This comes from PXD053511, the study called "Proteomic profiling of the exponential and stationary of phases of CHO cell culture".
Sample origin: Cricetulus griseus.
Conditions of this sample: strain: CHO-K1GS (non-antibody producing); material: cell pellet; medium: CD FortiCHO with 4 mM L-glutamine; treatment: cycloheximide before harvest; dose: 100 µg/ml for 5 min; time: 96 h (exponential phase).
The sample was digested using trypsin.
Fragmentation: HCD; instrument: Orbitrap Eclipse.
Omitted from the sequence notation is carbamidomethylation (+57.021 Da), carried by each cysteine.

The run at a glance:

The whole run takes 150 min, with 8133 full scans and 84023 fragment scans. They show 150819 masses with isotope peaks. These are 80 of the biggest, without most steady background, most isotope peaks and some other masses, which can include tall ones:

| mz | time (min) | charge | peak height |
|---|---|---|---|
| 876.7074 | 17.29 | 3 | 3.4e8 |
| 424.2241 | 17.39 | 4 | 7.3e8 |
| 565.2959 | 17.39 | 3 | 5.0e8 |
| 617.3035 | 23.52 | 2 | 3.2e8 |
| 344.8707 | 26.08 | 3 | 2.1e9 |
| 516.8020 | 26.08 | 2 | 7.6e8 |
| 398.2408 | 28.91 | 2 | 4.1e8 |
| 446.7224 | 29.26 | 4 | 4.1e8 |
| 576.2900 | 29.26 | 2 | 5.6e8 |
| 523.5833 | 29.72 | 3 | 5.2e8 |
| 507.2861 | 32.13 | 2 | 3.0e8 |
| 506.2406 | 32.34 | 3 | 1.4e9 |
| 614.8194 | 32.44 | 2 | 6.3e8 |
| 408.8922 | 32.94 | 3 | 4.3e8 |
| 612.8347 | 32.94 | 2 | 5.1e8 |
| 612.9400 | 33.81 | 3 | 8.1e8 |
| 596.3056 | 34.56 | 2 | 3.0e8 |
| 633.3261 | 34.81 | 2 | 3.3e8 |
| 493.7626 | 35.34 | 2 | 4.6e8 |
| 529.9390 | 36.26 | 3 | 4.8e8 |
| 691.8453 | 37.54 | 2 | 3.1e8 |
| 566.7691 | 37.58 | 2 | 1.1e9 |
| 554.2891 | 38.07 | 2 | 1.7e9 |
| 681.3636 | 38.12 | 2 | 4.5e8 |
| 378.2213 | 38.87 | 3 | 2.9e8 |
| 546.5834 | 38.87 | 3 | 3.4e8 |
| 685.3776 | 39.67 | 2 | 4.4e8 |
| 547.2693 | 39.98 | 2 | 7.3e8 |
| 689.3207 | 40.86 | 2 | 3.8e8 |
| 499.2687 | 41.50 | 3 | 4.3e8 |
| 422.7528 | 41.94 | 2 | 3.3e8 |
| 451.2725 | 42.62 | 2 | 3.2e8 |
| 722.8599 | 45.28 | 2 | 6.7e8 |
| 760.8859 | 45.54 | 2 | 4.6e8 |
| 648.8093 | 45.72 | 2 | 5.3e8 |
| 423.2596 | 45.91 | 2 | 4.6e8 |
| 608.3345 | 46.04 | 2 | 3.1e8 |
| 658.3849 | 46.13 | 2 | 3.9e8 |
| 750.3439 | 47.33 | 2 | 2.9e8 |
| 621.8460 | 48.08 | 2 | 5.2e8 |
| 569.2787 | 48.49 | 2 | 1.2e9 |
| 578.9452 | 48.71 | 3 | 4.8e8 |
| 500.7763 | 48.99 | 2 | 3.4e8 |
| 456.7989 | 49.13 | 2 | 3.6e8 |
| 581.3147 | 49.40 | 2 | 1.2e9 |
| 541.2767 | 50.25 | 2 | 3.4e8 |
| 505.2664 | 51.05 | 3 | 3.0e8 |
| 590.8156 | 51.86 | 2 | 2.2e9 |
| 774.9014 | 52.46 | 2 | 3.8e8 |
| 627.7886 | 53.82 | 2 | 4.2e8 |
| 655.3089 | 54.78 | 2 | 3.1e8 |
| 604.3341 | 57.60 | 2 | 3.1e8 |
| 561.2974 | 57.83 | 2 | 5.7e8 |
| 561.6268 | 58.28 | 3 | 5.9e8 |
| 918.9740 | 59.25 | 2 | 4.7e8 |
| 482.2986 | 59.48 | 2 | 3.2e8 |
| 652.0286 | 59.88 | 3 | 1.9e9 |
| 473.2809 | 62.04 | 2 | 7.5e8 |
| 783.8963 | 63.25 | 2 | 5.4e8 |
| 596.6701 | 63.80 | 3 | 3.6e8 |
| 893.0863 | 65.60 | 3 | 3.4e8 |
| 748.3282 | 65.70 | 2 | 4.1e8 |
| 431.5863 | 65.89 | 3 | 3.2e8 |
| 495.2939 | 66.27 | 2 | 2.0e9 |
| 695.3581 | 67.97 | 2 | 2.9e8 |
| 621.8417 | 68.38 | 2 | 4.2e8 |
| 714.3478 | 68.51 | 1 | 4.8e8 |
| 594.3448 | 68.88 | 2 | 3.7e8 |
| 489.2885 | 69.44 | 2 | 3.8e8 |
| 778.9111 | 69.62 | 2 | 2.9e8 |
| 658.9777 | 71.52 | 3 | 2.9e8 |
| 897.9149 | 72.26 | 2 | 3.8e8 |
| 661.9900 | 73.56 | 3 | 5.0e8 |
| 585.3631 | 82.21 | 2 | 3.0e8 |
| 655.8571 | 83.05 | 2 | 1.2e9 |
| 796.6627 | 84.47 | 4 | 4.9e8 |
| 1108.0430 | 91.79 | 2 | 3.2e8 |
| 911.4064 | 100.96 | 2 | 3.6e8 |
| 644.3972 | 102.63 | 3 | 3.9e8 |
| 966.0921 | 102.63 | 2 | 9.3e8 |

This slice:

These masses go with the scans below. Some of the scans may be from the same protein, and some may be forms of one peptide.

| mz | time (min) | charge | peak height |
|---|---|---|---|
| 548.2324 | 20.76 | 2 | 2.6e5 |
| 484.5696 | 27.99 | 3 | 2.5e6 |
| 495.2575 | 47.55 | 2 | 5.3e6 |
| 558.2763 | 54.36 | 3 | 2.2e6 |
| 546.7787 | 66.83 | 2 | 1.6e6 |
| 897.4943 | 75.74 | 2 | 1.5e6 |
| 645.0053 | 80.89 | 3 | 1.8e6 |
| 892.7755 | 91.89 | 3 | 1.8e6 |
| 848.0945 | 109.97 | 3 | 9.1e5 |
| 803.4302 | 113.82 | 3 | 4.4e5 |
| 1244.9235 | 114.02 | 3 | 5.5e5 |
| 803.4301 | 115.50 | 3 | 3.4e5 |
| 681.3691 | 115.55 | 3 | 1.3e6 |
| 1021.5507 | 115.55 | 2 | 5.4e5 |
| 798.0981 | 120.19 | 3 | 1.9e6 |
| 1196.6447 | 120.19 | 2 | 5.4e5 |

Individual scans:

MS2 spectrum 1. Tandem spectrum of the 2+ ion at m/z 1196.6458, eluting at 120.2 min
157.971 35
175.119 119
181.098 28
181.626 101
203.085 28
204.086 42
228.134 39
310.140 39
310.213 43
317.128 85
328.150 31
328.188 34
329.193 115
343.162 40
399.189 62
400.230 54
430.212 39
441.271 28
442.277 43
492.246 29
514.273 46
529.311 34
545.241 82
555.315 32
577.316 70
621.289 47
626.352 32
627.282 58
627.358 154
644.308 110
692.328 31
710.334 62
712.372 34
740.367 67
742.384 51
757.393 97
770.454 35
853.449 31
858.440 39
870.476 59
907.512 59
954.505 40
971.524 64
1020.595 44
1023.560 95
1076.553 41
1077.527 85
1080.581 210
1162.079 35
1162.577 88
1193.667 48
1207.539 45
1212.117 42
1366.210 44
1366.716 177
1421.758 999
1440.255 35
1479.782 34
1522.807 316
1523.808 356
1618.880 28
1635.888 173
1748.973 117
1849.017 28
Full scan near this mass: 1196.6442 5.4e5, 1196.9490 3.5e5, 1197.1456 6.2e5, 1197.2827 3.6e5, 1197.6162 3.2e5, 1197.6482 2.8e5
Top candidate: AMNLDVLLTPMLGPALDLNAPGR, 99%
Protein: Fatty-acid amide hydrolase 1 (Faah, G3GYM8)
Peak annotations:
y1 175.119
y3 329.193
y4 400.230
y5 514.273
y6 627.358
y7 742.384
y10 1023.560
y11 1080.581
y12 1193.667
y14 1421.758
y15 1522.807
y16 1635.888
y17 1748.973
b2 203.085
b3 317.128
b4 430.212
b5 545.241
b6 644.308
b7 757.393
b8 870.476
b9 971.524
b6-NH3 627.282
b7-NH3 740.367
b8-NH3 853.449
b9-NH3 954.505
int. NL 228.134
int. LDV 328.188
int. NLD 343.162
int. LDVL 441.271
y15 13C 1523.808

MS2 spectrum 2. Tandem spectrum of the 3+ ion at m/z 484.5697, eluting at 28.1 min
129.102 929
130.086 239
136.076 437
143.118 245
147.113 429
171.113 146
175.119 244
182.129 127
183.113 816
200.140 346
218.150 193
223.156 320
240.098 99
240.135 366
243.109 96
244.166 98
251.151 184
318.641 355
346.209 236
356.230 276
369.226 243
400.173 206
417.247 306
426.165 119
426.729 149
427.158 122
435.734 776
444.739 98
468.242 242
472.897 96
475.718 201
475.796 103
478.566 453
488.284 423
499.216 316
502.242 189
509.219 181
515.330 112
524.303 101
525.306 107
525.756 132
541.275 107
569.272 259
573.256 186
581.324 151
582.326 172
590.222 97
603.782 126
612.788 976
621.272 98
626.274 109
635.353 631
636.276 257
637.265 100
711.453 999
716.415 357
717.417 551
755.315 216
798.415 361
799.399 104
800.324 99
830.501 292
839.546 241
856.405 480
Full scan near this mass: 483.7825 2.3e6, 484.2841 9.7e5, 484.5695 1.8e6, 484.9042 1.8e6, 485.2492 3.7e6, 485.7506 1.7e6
Top candidate: QVSSDHYFAAGAAK, 99%
Protein: Mitochondrial ribonuclease P catalytic subunit (Prorp, A0A9J7G3S6)
Peak annotations:
y1 147.113
y2 218.150
y4 346.209
y5 417.247
y6 488.284
y7 635.353
y8 798.415
y9²⁺ 468.242
y10²⁺ 525.756
y11²⁺ 569.272
y12²⁺ 612.788
y1-H2O 129.102
y1-NH3 130.086
y12-H2O²⁺ 603.782
b5-H2O 499.216
b6-H2O 636.276
b6-NH3 637.265
b6-H2O²⁺ 318.641
b7-NH3 800.324
b7-H2O²⁺ 400.173
b11-H2O²⁺ 573.256
a2 200.140
precursor-H2O³⁺ 478.566
int. SSDH 427.158
Y immonium 136.076

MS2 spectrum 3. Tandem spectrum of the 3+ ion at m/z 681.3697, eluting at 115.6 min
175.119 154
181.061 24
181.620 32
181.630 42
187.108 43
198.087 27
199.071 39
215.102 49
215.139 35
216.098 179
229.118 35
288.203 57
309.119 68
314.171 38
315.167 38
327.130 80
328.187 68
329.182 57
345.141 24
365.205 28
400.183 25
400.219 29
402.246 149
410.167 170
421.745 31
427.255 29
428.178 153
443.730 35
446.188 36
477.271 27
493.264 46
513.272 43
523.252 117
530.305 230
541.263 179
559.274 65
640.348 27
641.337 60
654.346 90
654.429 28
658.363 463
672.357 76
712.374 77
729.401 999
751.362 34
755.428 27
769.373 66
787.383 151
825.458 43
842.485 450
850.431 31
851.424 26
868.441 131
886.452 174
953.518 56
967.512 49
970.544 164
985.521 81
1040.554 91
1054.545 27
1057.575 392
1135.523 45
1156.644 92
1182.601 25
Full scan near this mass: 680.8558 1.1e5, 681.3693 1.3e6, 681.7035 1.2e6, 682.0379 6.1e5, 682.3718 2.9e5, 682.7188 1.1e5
Top candidate: ESQTLLDVVSQLAQQNLR, 99%
Protein: Mitochondrial ribonuclease P catalytic subunit (Prorp, A0A9J7G3S6)
Peak annotations:
y1 175.119
y2 288.203
y3 402.246
y4 530.305
y5 658.363
y6 729.401
y6²⁺ 365.205
y7 842.485
y7²⁺ 421.745
y8 970.544
y9 1057.575
y10 1156.644
b3 345.141
b4 446.188
b5 559.274
b6 672.357
b7 787.383
b8 886.452
b9 985.521
y5-NH3 641.337
y6-NH3 712.374
y7-NH3 825.458
y8-NH3 953.518
y9-NH3 1040.554
b2-H2O 199.071
b3-H2O 327.130
b4-H2O 428.178
b5-H2O 541.263
b6-H2O 654.346
b7-H2O 769.373
b8-H2O 868.441
b9-H2O 967.512
b10-H2O 1054.545
b11-H2O 1182.601
int. VS 187.108
int. SQ-H2O 198.087
int. DV 215.102
int. TL 215.139
int. SQ 216.098
int. LD 229.118
int. DVV 314.171
int. VSQ 315.167
int. LDV 328.187
int. SQL 329.182
int. SQLA 400.219
int. LDVV 427.255

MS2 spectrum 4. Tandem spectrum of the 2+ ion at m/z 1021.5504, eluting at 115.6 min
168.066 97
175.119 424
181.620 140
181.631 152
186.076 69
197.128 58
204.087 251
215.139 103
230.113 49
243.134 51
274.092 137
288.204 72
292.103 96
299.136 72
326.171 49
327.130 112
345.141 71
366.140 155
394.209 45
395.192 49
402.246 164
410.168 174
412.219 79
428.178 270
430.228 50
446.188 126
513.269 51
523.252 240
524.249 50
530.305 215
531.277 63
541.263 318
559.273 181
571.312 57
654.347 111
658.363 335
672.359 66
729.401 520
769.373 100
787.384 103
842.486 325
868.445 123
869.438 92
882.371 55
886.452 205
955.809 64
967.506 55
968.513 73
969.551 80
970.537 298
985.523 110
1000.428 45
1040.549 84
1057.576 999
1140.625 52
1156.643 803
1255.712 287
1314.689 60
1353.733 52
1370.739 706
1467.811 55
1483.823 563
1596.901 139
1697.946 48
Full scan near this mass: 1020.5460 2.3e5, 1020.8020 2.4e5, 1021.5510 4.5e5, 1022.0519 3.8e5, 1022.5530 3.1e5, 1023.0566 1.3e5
Same neutral mass as scan 3, in a different charge state and at about the same time. Recurring here: scan 3's y3, y4, y5, y6, y7, y8, y9 and y10.
Top candidate: ESQTLLDVVSQLAQQNLR, 99%
Protein: Mitochondrial ribonuclease P catalytic subunit (Prorp, A0A9J7G3S6)
Peak annotations:
y1 175.119
y2 288.204
y3 402.246
y4 530.305
y5 658.363
y6 729.401
y7 842.486
y8 970.537
y9 1057.576
y10 1156.643
y11 1255.712
y12 1370.739
y13 1483.823
y14 1596.901
y15 1697.946
b3 345.141
b4 446.188
b5 559.273
b6 672.359
b7 787.384
b8 886.452
b9 985.523
y9-NH3 1040.549
b3-H2O 327.130
b4-H2O 428.178
b5-H2O 541.263
b6-H2O 654.347
b7-H2O 769.373
b8-H2O 868.445
b9-H2O 967.506
a5 531.277
int. TL-H2O 197.128
int. TL 215.139
int. QT 230.113
int. SQTL 430.228

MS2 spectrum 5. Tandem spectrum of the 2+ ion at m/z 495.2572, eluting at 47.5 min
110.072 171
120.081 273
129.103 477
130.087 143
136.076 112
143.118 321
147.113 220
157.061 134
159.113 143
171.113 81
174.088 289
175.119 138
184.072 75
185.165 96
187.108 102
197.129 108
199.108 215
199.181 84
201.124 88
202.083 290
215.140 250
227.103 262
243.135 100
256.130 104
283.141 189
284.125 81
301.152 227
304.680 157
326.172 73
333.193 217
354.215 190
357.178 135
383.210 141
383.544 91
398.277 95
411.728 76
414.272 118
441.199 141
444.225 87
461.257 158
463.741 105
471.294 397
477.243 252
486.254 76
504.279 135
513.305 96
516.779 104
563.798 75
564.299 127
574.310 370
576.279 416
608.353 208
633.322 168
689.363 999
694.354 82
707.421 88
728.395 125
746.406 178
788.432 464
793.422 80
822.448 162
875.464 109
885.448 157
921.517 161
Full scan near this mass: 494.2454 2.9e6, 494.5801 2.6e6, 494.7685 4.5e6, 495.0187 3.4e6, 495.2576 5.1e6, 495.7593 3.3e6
Top candidate: NSVIDQWK, 99%
Protein: Fatty-acid amide hydrolase 1 (Faah, G3GYM8)
Peak annotations:
y1 147.113
y2 333.193
y3 461.257
y4 576.279
y5 689.363
y6 788.432
y7 875.464
b2 202.083
b3 301.152
y1-H2O 129.103
y1-NH3 130.087
y3-NH3 444.225
b2-H2O 184.072
b3-H2O 283.141
b3-NH3 284.125
a2 174.088
precursor-H2O²⁺ 486.254
int. IDQ 357.178

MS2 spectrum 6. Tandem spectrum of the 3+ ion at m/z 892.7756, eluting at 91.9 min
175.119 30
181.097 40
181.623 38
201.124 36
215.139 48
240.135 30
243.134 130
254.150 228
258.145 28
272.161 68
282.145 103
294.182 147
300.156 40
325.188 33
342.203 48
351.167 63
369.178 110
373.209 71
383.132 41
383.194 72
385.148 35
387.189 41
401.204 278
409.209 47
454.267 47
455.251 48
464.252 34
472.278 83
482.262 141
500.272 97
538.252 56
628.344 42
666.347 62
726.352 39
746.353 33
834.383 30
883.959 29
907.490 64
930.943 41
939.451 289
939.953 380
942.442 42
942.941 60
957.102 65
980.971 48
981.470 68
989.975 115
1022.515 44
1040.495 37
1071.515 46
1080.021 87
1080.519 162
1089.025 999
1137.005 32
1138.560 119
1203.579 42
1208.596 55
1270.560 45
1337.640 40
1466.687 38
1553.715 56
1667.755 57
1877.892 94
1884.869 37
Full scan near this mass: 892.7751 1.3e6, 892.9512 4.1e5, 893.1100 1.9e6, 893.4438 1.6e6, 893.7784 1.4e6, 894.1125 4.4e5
Top candidate: GTIEVPTTPLNSEEWDQLKEDFK, 99%
Protein: Mitochondrial ribonuclease P catalytic subunit (Prorp, A0A9J7G3S6)
Peak annotations:
y2 294.182
y3 409.209
y4 538.252
y5 666.347
y7 907.490
y8 1022.515
y9 1208.596
y10 1337.640
y11 1466.687
y12 1553.715
y13 1667.755
y13²⁺ 834.383
y15 1877.892
y15²⁺ 939.451
y16²⁺ 989.975
y17²⁺ 1040.495
y18²⁺ 1089.025
y19²⁺ 1138.560
b3 272.161
b4 401.204
b5 500.272
y15-NH3²⁺ 930.943
y16-H2O²⁺ 980.971
y16-NH3²⁺ 981.470
y18-H2O²⁺ 1080.021
y18-NH3²⁺ 1080.519
b3-H2O 254.150
b4-H2O 383.194
b5-H2O 482.262
a4 373.209
a5 472.278
int. TI 215.139
int. KE-H2O 240.135
int. IE 243.134
int. KE 258.145
int. PTT-H2O 282.145
int. PTT 300.156
int. PLN 325.188
int. IEV 342.203
y15²⁺ 13C 939.953

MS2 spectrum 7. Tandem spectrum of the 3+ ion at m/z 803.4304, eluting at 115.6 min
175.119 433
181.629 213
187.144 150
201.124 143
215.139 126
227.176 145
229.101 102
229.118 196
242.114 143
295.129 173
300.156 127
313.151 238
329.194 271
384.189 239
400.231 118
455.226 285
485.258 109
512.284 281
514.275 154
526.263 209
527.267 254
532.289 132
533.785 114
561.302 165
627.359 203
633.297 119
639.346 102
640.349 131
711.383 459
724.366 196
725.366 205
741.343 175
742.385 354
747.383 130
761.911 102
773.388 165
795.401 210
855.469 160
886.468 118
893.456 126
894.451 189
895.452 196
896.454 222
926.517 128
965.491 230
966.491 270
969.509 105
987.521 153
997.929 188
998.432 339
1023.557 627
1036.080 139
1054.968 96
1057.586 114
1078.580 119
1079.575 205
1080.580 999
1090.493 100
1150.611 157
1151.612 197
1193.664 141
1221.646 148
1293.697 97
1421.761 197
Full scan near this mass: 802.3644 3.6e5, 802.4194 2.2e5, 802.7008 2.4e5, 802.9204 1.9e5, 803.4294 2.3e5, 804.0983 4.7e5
Compared with scan 1, the neutral mass is about 15.99 Da heavier. Shared peaks include scan 1's y4, y5, y6, y7, y10, y11, y12 and y14. Moved by the same mass: scan 1's b7 to 773.388, b8 to 886.468, b9 to 987.521.
Top candidate: AM[Oxidation]NLDVLLTPMLGPALDLNAPGR, 99%
Protein: Fatty-acid amide hydrolase 1 (Faah, G3GYM8)
Peak annotations:
y1 175.119
y3 329.194
y4 400.231
y5 514.275
y6 627.359
y7 742.385
y8 855.469
y10 1023.557
y10²⁺ 512.284
y11 1080.580
y12 1193.664
y14 1421.761
y14²⁺ 711.383
y15²⁺ 761.911
b7 773.388
b8 886.468
b9 987.521
y7-NH3 725.366
b9-H2O 969.509
b11-CH4SO 1151.612
int. LT-CO 187.144
int. LD-CO 201.124
int. LT 215.139
int. LL 227.176
int. PM 229.101
int. LD 229.118
int. ALD 300.156

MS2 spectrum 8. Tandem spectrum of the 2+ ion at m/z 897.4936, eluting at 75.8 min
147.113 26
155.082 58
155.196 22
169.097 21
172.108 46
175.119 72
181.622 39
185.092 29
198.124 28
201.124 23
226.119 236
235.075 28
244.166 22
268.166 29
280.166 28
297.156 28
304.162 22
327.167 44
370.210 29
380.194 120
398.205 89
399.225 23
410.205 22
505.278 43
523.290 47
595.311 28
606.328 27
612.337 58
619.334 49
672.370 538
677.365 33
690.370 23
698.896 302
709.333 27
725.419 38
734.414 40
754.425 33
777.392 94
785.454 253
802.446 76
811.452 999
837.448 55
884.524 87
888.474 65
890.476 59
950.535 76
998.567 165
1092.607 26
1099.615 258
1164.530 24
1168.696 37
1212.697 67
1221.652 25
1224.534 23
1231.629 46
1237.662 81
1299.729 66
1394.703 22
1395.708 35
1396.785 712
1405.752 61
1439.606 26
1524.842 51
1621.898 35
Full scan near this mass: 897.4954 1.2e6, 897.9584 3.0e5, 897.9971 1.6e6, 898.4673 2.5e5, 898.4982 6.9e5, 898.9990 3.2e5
Top candidate: ATPGAPSLTNVIPTAVER, 99%
Protein: Protein HIRA (I79_009022, G3HEN3)
Peak annotations:
y1 175.119
y2 304.162
y6 672.370
y7 785.454
y8 884.524
y9 998.567
y10 1099.615
y11 1212.697
y12 1299.729
y13 1396.785
y13²⁺ 698.896
y14²⁺ 734.414
y15 1524.842
y16 1621.898
y16²⁺ 811.452
b4 327.167
b5 398.205
y16-H2O²⁺ 802.446
b2-H2O 155.082
b5-H2O 380.194
b8-H2O 677.365
a5 370.210
int. AP 169.097
int. PS 185.092
int. SL 201.124
int. PGA 226.119
int. PSLT 399.225
int. PGAPS 410.205
int. PGAPSL 523.290
int. PSLTNV 612.337

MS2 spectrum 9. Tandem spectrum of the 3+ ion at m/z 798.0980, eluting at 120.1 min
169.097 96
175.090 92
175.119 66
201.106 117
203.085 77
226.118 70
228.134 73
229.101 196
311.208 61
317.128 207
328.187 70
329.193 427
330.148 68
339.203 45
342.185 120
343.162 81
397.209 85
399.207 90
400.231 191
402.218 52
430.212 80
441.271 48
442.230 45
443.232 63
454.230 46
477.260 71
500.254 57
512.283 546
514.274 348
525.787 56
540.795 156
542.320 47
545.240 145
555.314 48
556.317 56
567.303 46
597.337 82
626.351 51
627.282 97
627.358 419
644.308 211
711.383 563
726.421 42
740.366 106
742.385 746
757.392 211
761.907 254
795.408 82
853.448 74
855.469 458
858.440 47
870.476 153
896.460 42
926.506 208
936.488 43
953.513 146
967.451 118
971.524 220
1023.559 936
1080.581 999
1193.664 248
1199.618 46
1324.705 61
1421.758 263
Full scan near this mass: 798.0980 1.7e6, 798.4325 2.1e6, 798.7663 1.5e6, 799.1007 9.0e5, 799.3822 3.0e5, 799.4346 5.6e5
Same neutral mass as scan 1, at another charge and at about the same time. Recurring here: that scan's y4, y5, y6, y7, y10, y11, y12 and y14.
Top candidate: AMNLDVLLTPMLGPALDLNAPGR, 99%
Protein: Fatty-acid amide hydrolase 1 (Faah, G3GYM8)
Peak annotations:
y1 175.119
y3 329.193
y4 400.231
y5 514.274
y6 627.358
y7 742.385
y8 855.469
y9 926.506
y10 1023.559
y10²⁺ 512.283
y11 1080.581
y11²⁺ 540.795
y12 1193.664
y12²⁺ 597.337
y13 1324.705
y14 1421.758
y14²⁺ 711.383
y15²⁺ 761.907
b2 203.085
b3 317.128
b4 430.212
b5 545.240
b6 644.308
b7 757.392
b8 870.476
b9 971.524
b11 1199.618
b6-NH3 627.282
b7-NH3 740.366
b8-NH3 853.448
b9-H2O 953.513
a2 175.090
a4 402.218
int. PA 169.097
int. PM-CO 201.106
int. GPA 226.118
int. NL 228.134
int. PM 229.101
int. LDV 328.187
int. TPM 330.148
int. LGPA 339.203
int. PML 342.185
int. NLD 343.162
int. PALD 397.209
int. PMLG 399.207
int. LDVL 441.271
int. NLDV 442.230
int. LTPM 443.232

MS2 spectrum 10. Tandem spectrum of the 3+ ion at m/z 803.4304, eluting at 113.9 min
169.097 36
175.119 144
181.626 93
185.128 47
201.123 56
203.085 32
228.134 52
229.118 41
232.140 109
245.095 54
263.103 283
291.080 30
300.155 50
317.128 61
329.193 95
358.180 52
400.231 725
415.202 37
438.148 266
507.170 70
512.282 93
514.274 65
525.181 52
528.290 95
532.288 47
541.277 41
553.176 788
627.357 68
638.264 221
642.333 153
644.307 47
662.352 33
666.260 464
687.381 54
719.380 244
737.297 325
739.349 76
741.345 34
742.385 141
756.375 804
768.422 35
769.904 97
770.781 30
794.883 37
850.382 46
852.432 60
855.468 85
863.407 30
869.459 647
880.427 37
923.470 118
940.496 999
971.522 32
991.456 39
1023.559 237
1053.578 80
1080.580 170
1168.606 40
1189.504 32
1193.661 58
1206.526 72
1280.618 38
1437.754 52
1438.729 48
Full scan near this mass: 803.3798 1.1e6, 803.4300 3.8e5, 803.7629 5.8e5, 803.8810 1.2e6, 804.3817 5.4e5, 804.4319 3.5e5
The same precursor as scan 7, but 2 min earlier. A modification may sit on another residue here, which would move the fragments between the two sites. The peaks in common include scan 7's y5, y6, y7, y8, y10, y10²⁺, y11 and y12.
Top candidate: AMNLDVLLTPM[Oxidation]LGPALDLNAPGR, 99%
Protein: Fatty-acid amide hydrolase 1 (Faah, G3GYM8)
Peak annotations:
y1 175.119
y2 232.140
y3 329.193
y4 400.231
y5 514.274
y6 627.357
y7 742.385
y8 855.468
y10 1023.559
y10²⁺ 512.282
y11 1080.580
y12 1193.661
y14 1437.754
y14²⁺ 719.380
y15²⁺ 769.904
b2 203.085
b3 317.128
b6 644.307
b9 971.522
y14-CH4SO²⁺ 687.381
int. ALD 300.155
int. PM[Oxidation]L 358.180
int. PM[Oxidation]LG 415.202

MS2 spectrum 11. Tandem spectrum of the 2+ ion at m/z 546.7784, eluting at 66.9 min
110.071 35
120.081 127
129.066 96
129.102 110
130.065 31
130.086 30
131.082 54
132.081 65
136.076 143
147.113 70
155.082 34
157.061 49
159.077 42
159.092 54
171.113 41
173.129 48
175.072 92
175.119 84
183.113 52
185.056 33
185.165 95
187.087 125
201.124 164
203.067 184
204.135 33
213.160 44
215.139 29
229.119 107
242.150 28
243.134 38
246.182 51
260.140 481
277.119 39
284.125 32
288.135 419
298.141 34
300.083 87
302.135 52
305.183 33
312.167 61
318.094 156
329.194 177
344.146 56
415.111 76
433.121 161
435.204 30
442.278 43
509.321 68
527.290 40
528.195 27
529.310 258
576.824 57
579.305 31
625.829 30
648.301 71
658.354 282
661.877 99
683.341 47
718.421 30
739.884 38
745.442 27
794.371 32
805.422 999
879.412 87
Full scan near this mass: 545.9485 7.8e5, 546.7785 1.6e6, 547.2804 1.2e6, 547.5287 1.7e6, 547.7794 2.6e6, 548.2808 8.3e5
Top candidate: TWFESIPGR, 99%
Protein: Mitochondrial ribonuclease P catalytic subunit (Prorp, A0A9J7G3S6)
Peak annotations:
y1 175.119
y3 329.194
y4 442.278
y5 529.310
y6 658.354
y7 805.422
b2 288.135
b3 435.204
y3-NH3 312.167
a2 260.140
int. PG 155.082
int. SI-CO 173.129
int. SI-H2O 183.113
int. SI 201.124
int. FE 277.119
F immonium 120.081
W immonium 159.092

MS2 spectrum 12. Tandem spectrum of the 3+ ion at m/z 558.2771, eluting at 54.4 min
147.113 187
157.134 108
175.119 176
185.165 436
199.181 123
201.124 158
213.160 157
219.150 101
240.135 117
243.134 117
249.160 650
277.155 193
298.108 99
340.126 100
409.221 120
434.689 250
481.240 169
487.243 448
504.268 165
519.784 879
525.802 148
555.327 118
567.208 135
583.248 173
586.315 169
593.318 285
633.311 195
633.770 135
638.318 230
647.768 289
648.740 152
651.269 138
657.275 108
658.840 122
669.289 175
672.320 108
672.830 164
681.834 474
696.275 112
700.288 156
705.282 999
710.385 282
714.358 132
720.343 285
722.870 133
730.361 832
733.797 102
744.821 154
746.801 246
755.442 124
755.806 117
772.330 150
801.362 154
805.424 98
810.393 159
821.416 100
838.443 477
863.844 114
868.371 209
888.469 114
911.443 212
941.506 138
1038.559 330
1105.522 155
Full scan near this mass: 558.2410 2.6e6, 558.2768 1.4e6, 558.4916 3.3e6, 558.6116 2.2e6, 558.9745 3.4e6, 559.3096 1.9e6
Top candidate: NNQMFPGESLAHSIK, 99%
Protein: Mitochondrial ribonuclease P catalytic subunit (Prorp, A0A9J7G3S6)
Peak annotations:
y1 147.113
y5 555.327
y7 755.442
y9 941.506
y10 1038.559
y10²⁺ 519.784
y11²⁺ 593.318
y12²⁺ 658.840
y13²⁺ 722.870
y13-NH3²⁺ 714.358
b3-NH3 340.126

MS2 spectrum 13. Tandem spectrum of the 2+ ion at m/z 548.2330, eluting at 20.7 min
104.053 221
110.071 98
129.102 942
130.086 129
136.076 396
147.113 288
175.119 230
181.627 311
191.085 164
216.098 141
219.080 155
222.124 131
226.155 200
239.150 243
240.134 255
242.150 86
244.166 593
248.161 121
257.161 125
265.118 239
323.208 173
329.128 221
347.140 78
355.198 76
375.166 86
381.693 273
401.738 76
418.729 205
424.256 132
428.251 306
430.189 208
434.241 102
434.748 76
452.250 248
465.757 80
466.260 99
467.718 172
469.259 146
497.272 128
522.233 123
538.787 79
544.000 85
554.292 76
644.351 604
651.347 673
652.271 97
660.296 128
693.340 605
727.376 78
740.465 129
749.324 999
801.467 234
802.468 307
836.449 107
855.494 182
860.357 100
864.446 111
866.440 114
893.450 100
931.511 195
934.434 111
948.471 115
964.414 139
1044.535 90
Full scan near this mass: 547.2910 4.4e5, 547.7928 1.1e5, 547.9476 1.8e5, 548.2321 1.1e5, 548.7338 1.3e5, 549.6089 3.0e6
Top candidate: unidentified

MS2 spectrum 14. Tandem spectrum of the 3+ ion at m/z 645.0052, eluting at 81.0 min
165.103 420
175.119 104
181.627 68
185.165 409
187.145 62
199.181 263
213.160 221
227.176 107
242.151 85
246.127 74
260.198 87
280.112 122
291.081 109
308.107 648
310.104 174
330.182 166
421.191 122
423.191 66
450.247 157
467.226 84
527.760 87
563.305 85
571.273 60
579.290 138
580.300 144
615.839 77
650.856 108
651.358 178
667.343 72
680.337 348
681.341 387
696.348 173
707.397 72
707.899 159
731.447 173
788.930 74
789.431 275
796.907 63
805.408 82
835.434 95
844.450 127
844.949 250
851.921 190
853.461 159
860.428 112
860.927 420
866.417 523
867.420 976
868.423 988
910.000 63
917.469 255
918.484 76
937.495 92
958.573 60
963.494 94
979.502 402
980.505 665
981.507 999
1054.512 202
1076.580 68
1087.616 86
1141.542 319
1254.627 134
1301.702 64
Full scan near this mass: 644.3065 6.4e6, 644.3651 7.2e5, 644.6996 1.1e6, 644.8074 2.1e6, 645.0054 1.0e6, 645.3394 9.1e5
Top candidate: VLESIHLSPEEYEFLK, 90%
Protein: Mitochondrial ribonuclease P catalytic subunit (Prorp, A0A9J7G3S6)
Peak annotations:
y2 260.198
y8 1054.512
y8²⁺ 527.760
y9 1141.542
y9²⁺ 571.273
y10 1254.627
y11²⁺ 696.348
y14²⁺ 860.927
y15²⁺ 917.469
b2 213.160
y14-H2O²⁺ 851.921
a2 185.165
Probable second peptide in the scan: FCIWTEGAFR [z=2] - y1 175.119, b2 308.107, b3 421.191, y4 450.247, y5 579.290, y6 680.337, y7 866.417, y8 979.502

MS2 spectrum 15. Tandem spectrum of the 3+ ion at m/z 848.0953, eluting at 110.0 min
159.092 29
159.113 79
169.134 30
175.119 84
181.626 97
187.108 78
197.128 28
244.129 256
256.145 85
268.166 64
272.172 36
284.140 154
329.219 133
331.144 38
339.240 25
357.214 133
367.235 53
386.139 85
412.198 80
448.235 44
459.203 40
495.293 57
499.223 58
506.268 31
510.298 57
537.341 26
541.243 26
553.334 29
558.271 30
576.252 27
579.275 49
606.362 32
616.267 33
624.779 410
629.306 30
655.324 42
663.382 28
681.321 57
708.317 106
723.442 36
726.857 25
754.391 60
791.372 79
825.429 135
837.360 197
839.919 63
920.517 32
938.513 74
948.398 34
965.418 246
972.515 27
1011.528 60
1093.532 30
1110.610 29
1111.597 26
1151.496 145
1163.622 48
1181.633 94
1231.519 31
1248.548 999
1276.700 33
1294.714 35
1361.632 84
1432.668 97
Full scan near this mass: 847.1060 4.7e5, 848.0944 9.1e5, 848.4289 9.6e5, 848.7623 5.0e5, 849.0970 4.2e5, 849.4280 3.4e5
Top candidate: SVGLPVAVQCVALPWQEEMCLR, 99%
Protein: Fatty-acid amide hydrolase 1 (Faah, G3GYM8)
Peak annotations:
y1 175.119
y3 448.235
y4 579.275
y5 708.317
y6 837.360
y7 965.418
y8 1151.496
y8²⁺ 576.252
y9 1248.548
y9²⁺ 624.779
y10 1361.632
y10²⁺ 681.321
y11 1432.668
y18²⁺ 1093.532
b2 187.108
b3 244.129
b4 357.214
b6 553.334
b8 723.442
b10 1011.528
b12 1181.633
b13 1294.714
y7-NH3 948.398
y9-NH3 1231.519
y9-NH3²⁺ 616.267
b7-H2O 606.362
b12-H2O 1163.622
b13-H2O 1276.700
a2 159.113
a4 329.219
int. PV-CO 169.134
int. PV 197.128
int. PW-CO 256.145
int. GLP 268.166
int. PW 284.140
int. CVA 331.144
int. VGLP 367.235
int. PWQ 412.198
int. AVQC 459.203
int. PVAVQ 495.293
int. PWQE 541.243
int. PVAVQC 655.324
W immonium 159.092

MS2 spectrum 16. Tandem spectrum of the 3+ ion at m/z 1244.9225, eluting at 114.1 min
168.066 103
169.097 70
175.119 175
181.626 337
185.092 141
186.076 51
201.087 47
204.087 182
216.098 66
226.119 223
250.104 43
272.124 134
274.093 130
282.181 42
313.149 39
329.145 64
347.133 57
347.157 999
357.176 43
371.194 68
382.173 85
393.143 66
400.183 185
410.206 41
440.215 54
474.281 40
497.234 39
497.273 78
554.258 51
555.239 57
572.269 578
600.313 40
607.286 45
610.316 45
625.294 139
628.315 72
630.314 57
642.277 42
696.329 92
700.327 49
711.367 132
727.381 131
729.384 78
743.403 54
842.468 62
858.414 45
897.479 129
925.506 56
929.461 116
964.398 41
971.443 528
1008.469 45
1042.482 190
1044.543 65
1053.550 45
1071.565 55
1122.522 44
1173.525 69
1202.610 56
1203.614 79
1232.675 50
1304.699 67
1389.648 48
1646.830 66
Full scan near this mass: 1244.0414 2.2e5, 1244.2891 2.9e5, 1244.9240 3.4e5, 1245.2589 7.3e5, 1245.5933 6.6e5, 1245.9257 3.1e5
Top candidate: AEAVATSVLTQMADQSTEPALSQMVMAPSSQPQPSGS, 90%
Protein: Activating transcription factor 2 (Atf2, A0A8C2MAC4)
Peak annotations:
y3 250.104
y4 347.157
y6 572.269
y7 700.327
y10 971.443
y11 1042.482
y12 1173.525
b2 201.087
b3 272.124
b4 371.194
b7 630.314
b8 729.384
b9 842.468
b11 1071.565
b12 1202.610
y4-H2O 329.145
y6-H2O 554.258
y6-NH3 555.239
b8-H2O 711.367
b10-H2O 925.506
b11-H2O 1053.550
int. PA 169.097
int. PS 185.092
int. QS 216.098
int. QP 226.119
int. PAL 282.181
int. SQP 313.149
int. PSSQ 400.183
int. PQPS 410.206
int. PSSQP 497.234
int. PALSQ 497.273
int. PSSQPQ 625.294
int. PALSQM 628.315
b12 13C 1203.614

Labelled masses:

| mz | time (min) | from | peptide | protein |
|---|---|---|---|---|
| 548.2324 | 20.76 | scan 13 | not assigned | - |
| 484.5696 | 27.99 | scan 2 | QVSSDHYFAAGAAK | Prorp |
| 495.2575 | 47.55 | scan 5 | NSVIDQWK | Faah |
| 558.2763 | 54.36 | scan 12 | NNQMFPGESLAHSIK | Prorp |
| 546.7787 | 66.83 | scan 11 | TWFESIPGR | Prorp |
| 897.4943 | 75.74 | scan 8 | ATPGAPSLTNVIPTAVER | Protein HIRA (G3HEN3) |
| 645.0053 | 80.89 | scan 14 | VLESIHLSPEEYEFLK | Prorp |
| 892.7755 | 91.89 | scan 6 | GTIEVPTTPLNSEEWDQLKEDFK | Prorp |
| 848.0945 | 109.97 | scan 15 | SVGLPVAVQCVALPWQEEMCLR | Faah |
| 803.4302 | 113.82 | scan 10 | AMNLDVLLTPM[Oxidation]LGPALDLNAPGR | Faah |
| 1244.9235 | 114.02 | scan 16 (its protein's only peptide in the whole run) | AEAVATSVLTQMADQSTEPALSQMVMAPSSQPQPSGS | Atf2 (rests on one peptide) |
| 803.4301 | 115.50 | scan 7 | AM[Oxidation]NLDVLLTPMLGPALDLNAPGR | Faah |
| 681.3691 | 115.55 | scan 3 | ESQTLLDVVSQLAQQNLR | Prorp |
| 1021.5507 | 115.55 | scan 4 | ESQTLLDVVSQLAQQNLR | Prorp |
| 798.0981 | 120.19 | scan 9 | AMNLDVLLTPMLGPALDLNAPGR | Faah |
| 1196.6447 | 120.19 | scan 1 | AMNLDVLLTPMLGPALDLNAPGR | Faah |

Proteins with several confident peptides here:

- Scans 1, 5, 7, 9, 10 and 15: 3 peptides of Fatty-acid amide hydrolase 1 (Faah, G3GYM8). These scans cover residues 456-486 and 542-563 of its 579 residues.
- Scans 2, 3, 4, 6, 11, 12 and 14: 6 peptides of Mitochondrial ribonuclease P catalytic subunit (Prorp, A0A9J7G3S6). These scans cover residues 75-88, 109-131, 306-329, 350-365 and 418-435 of its 585 residues.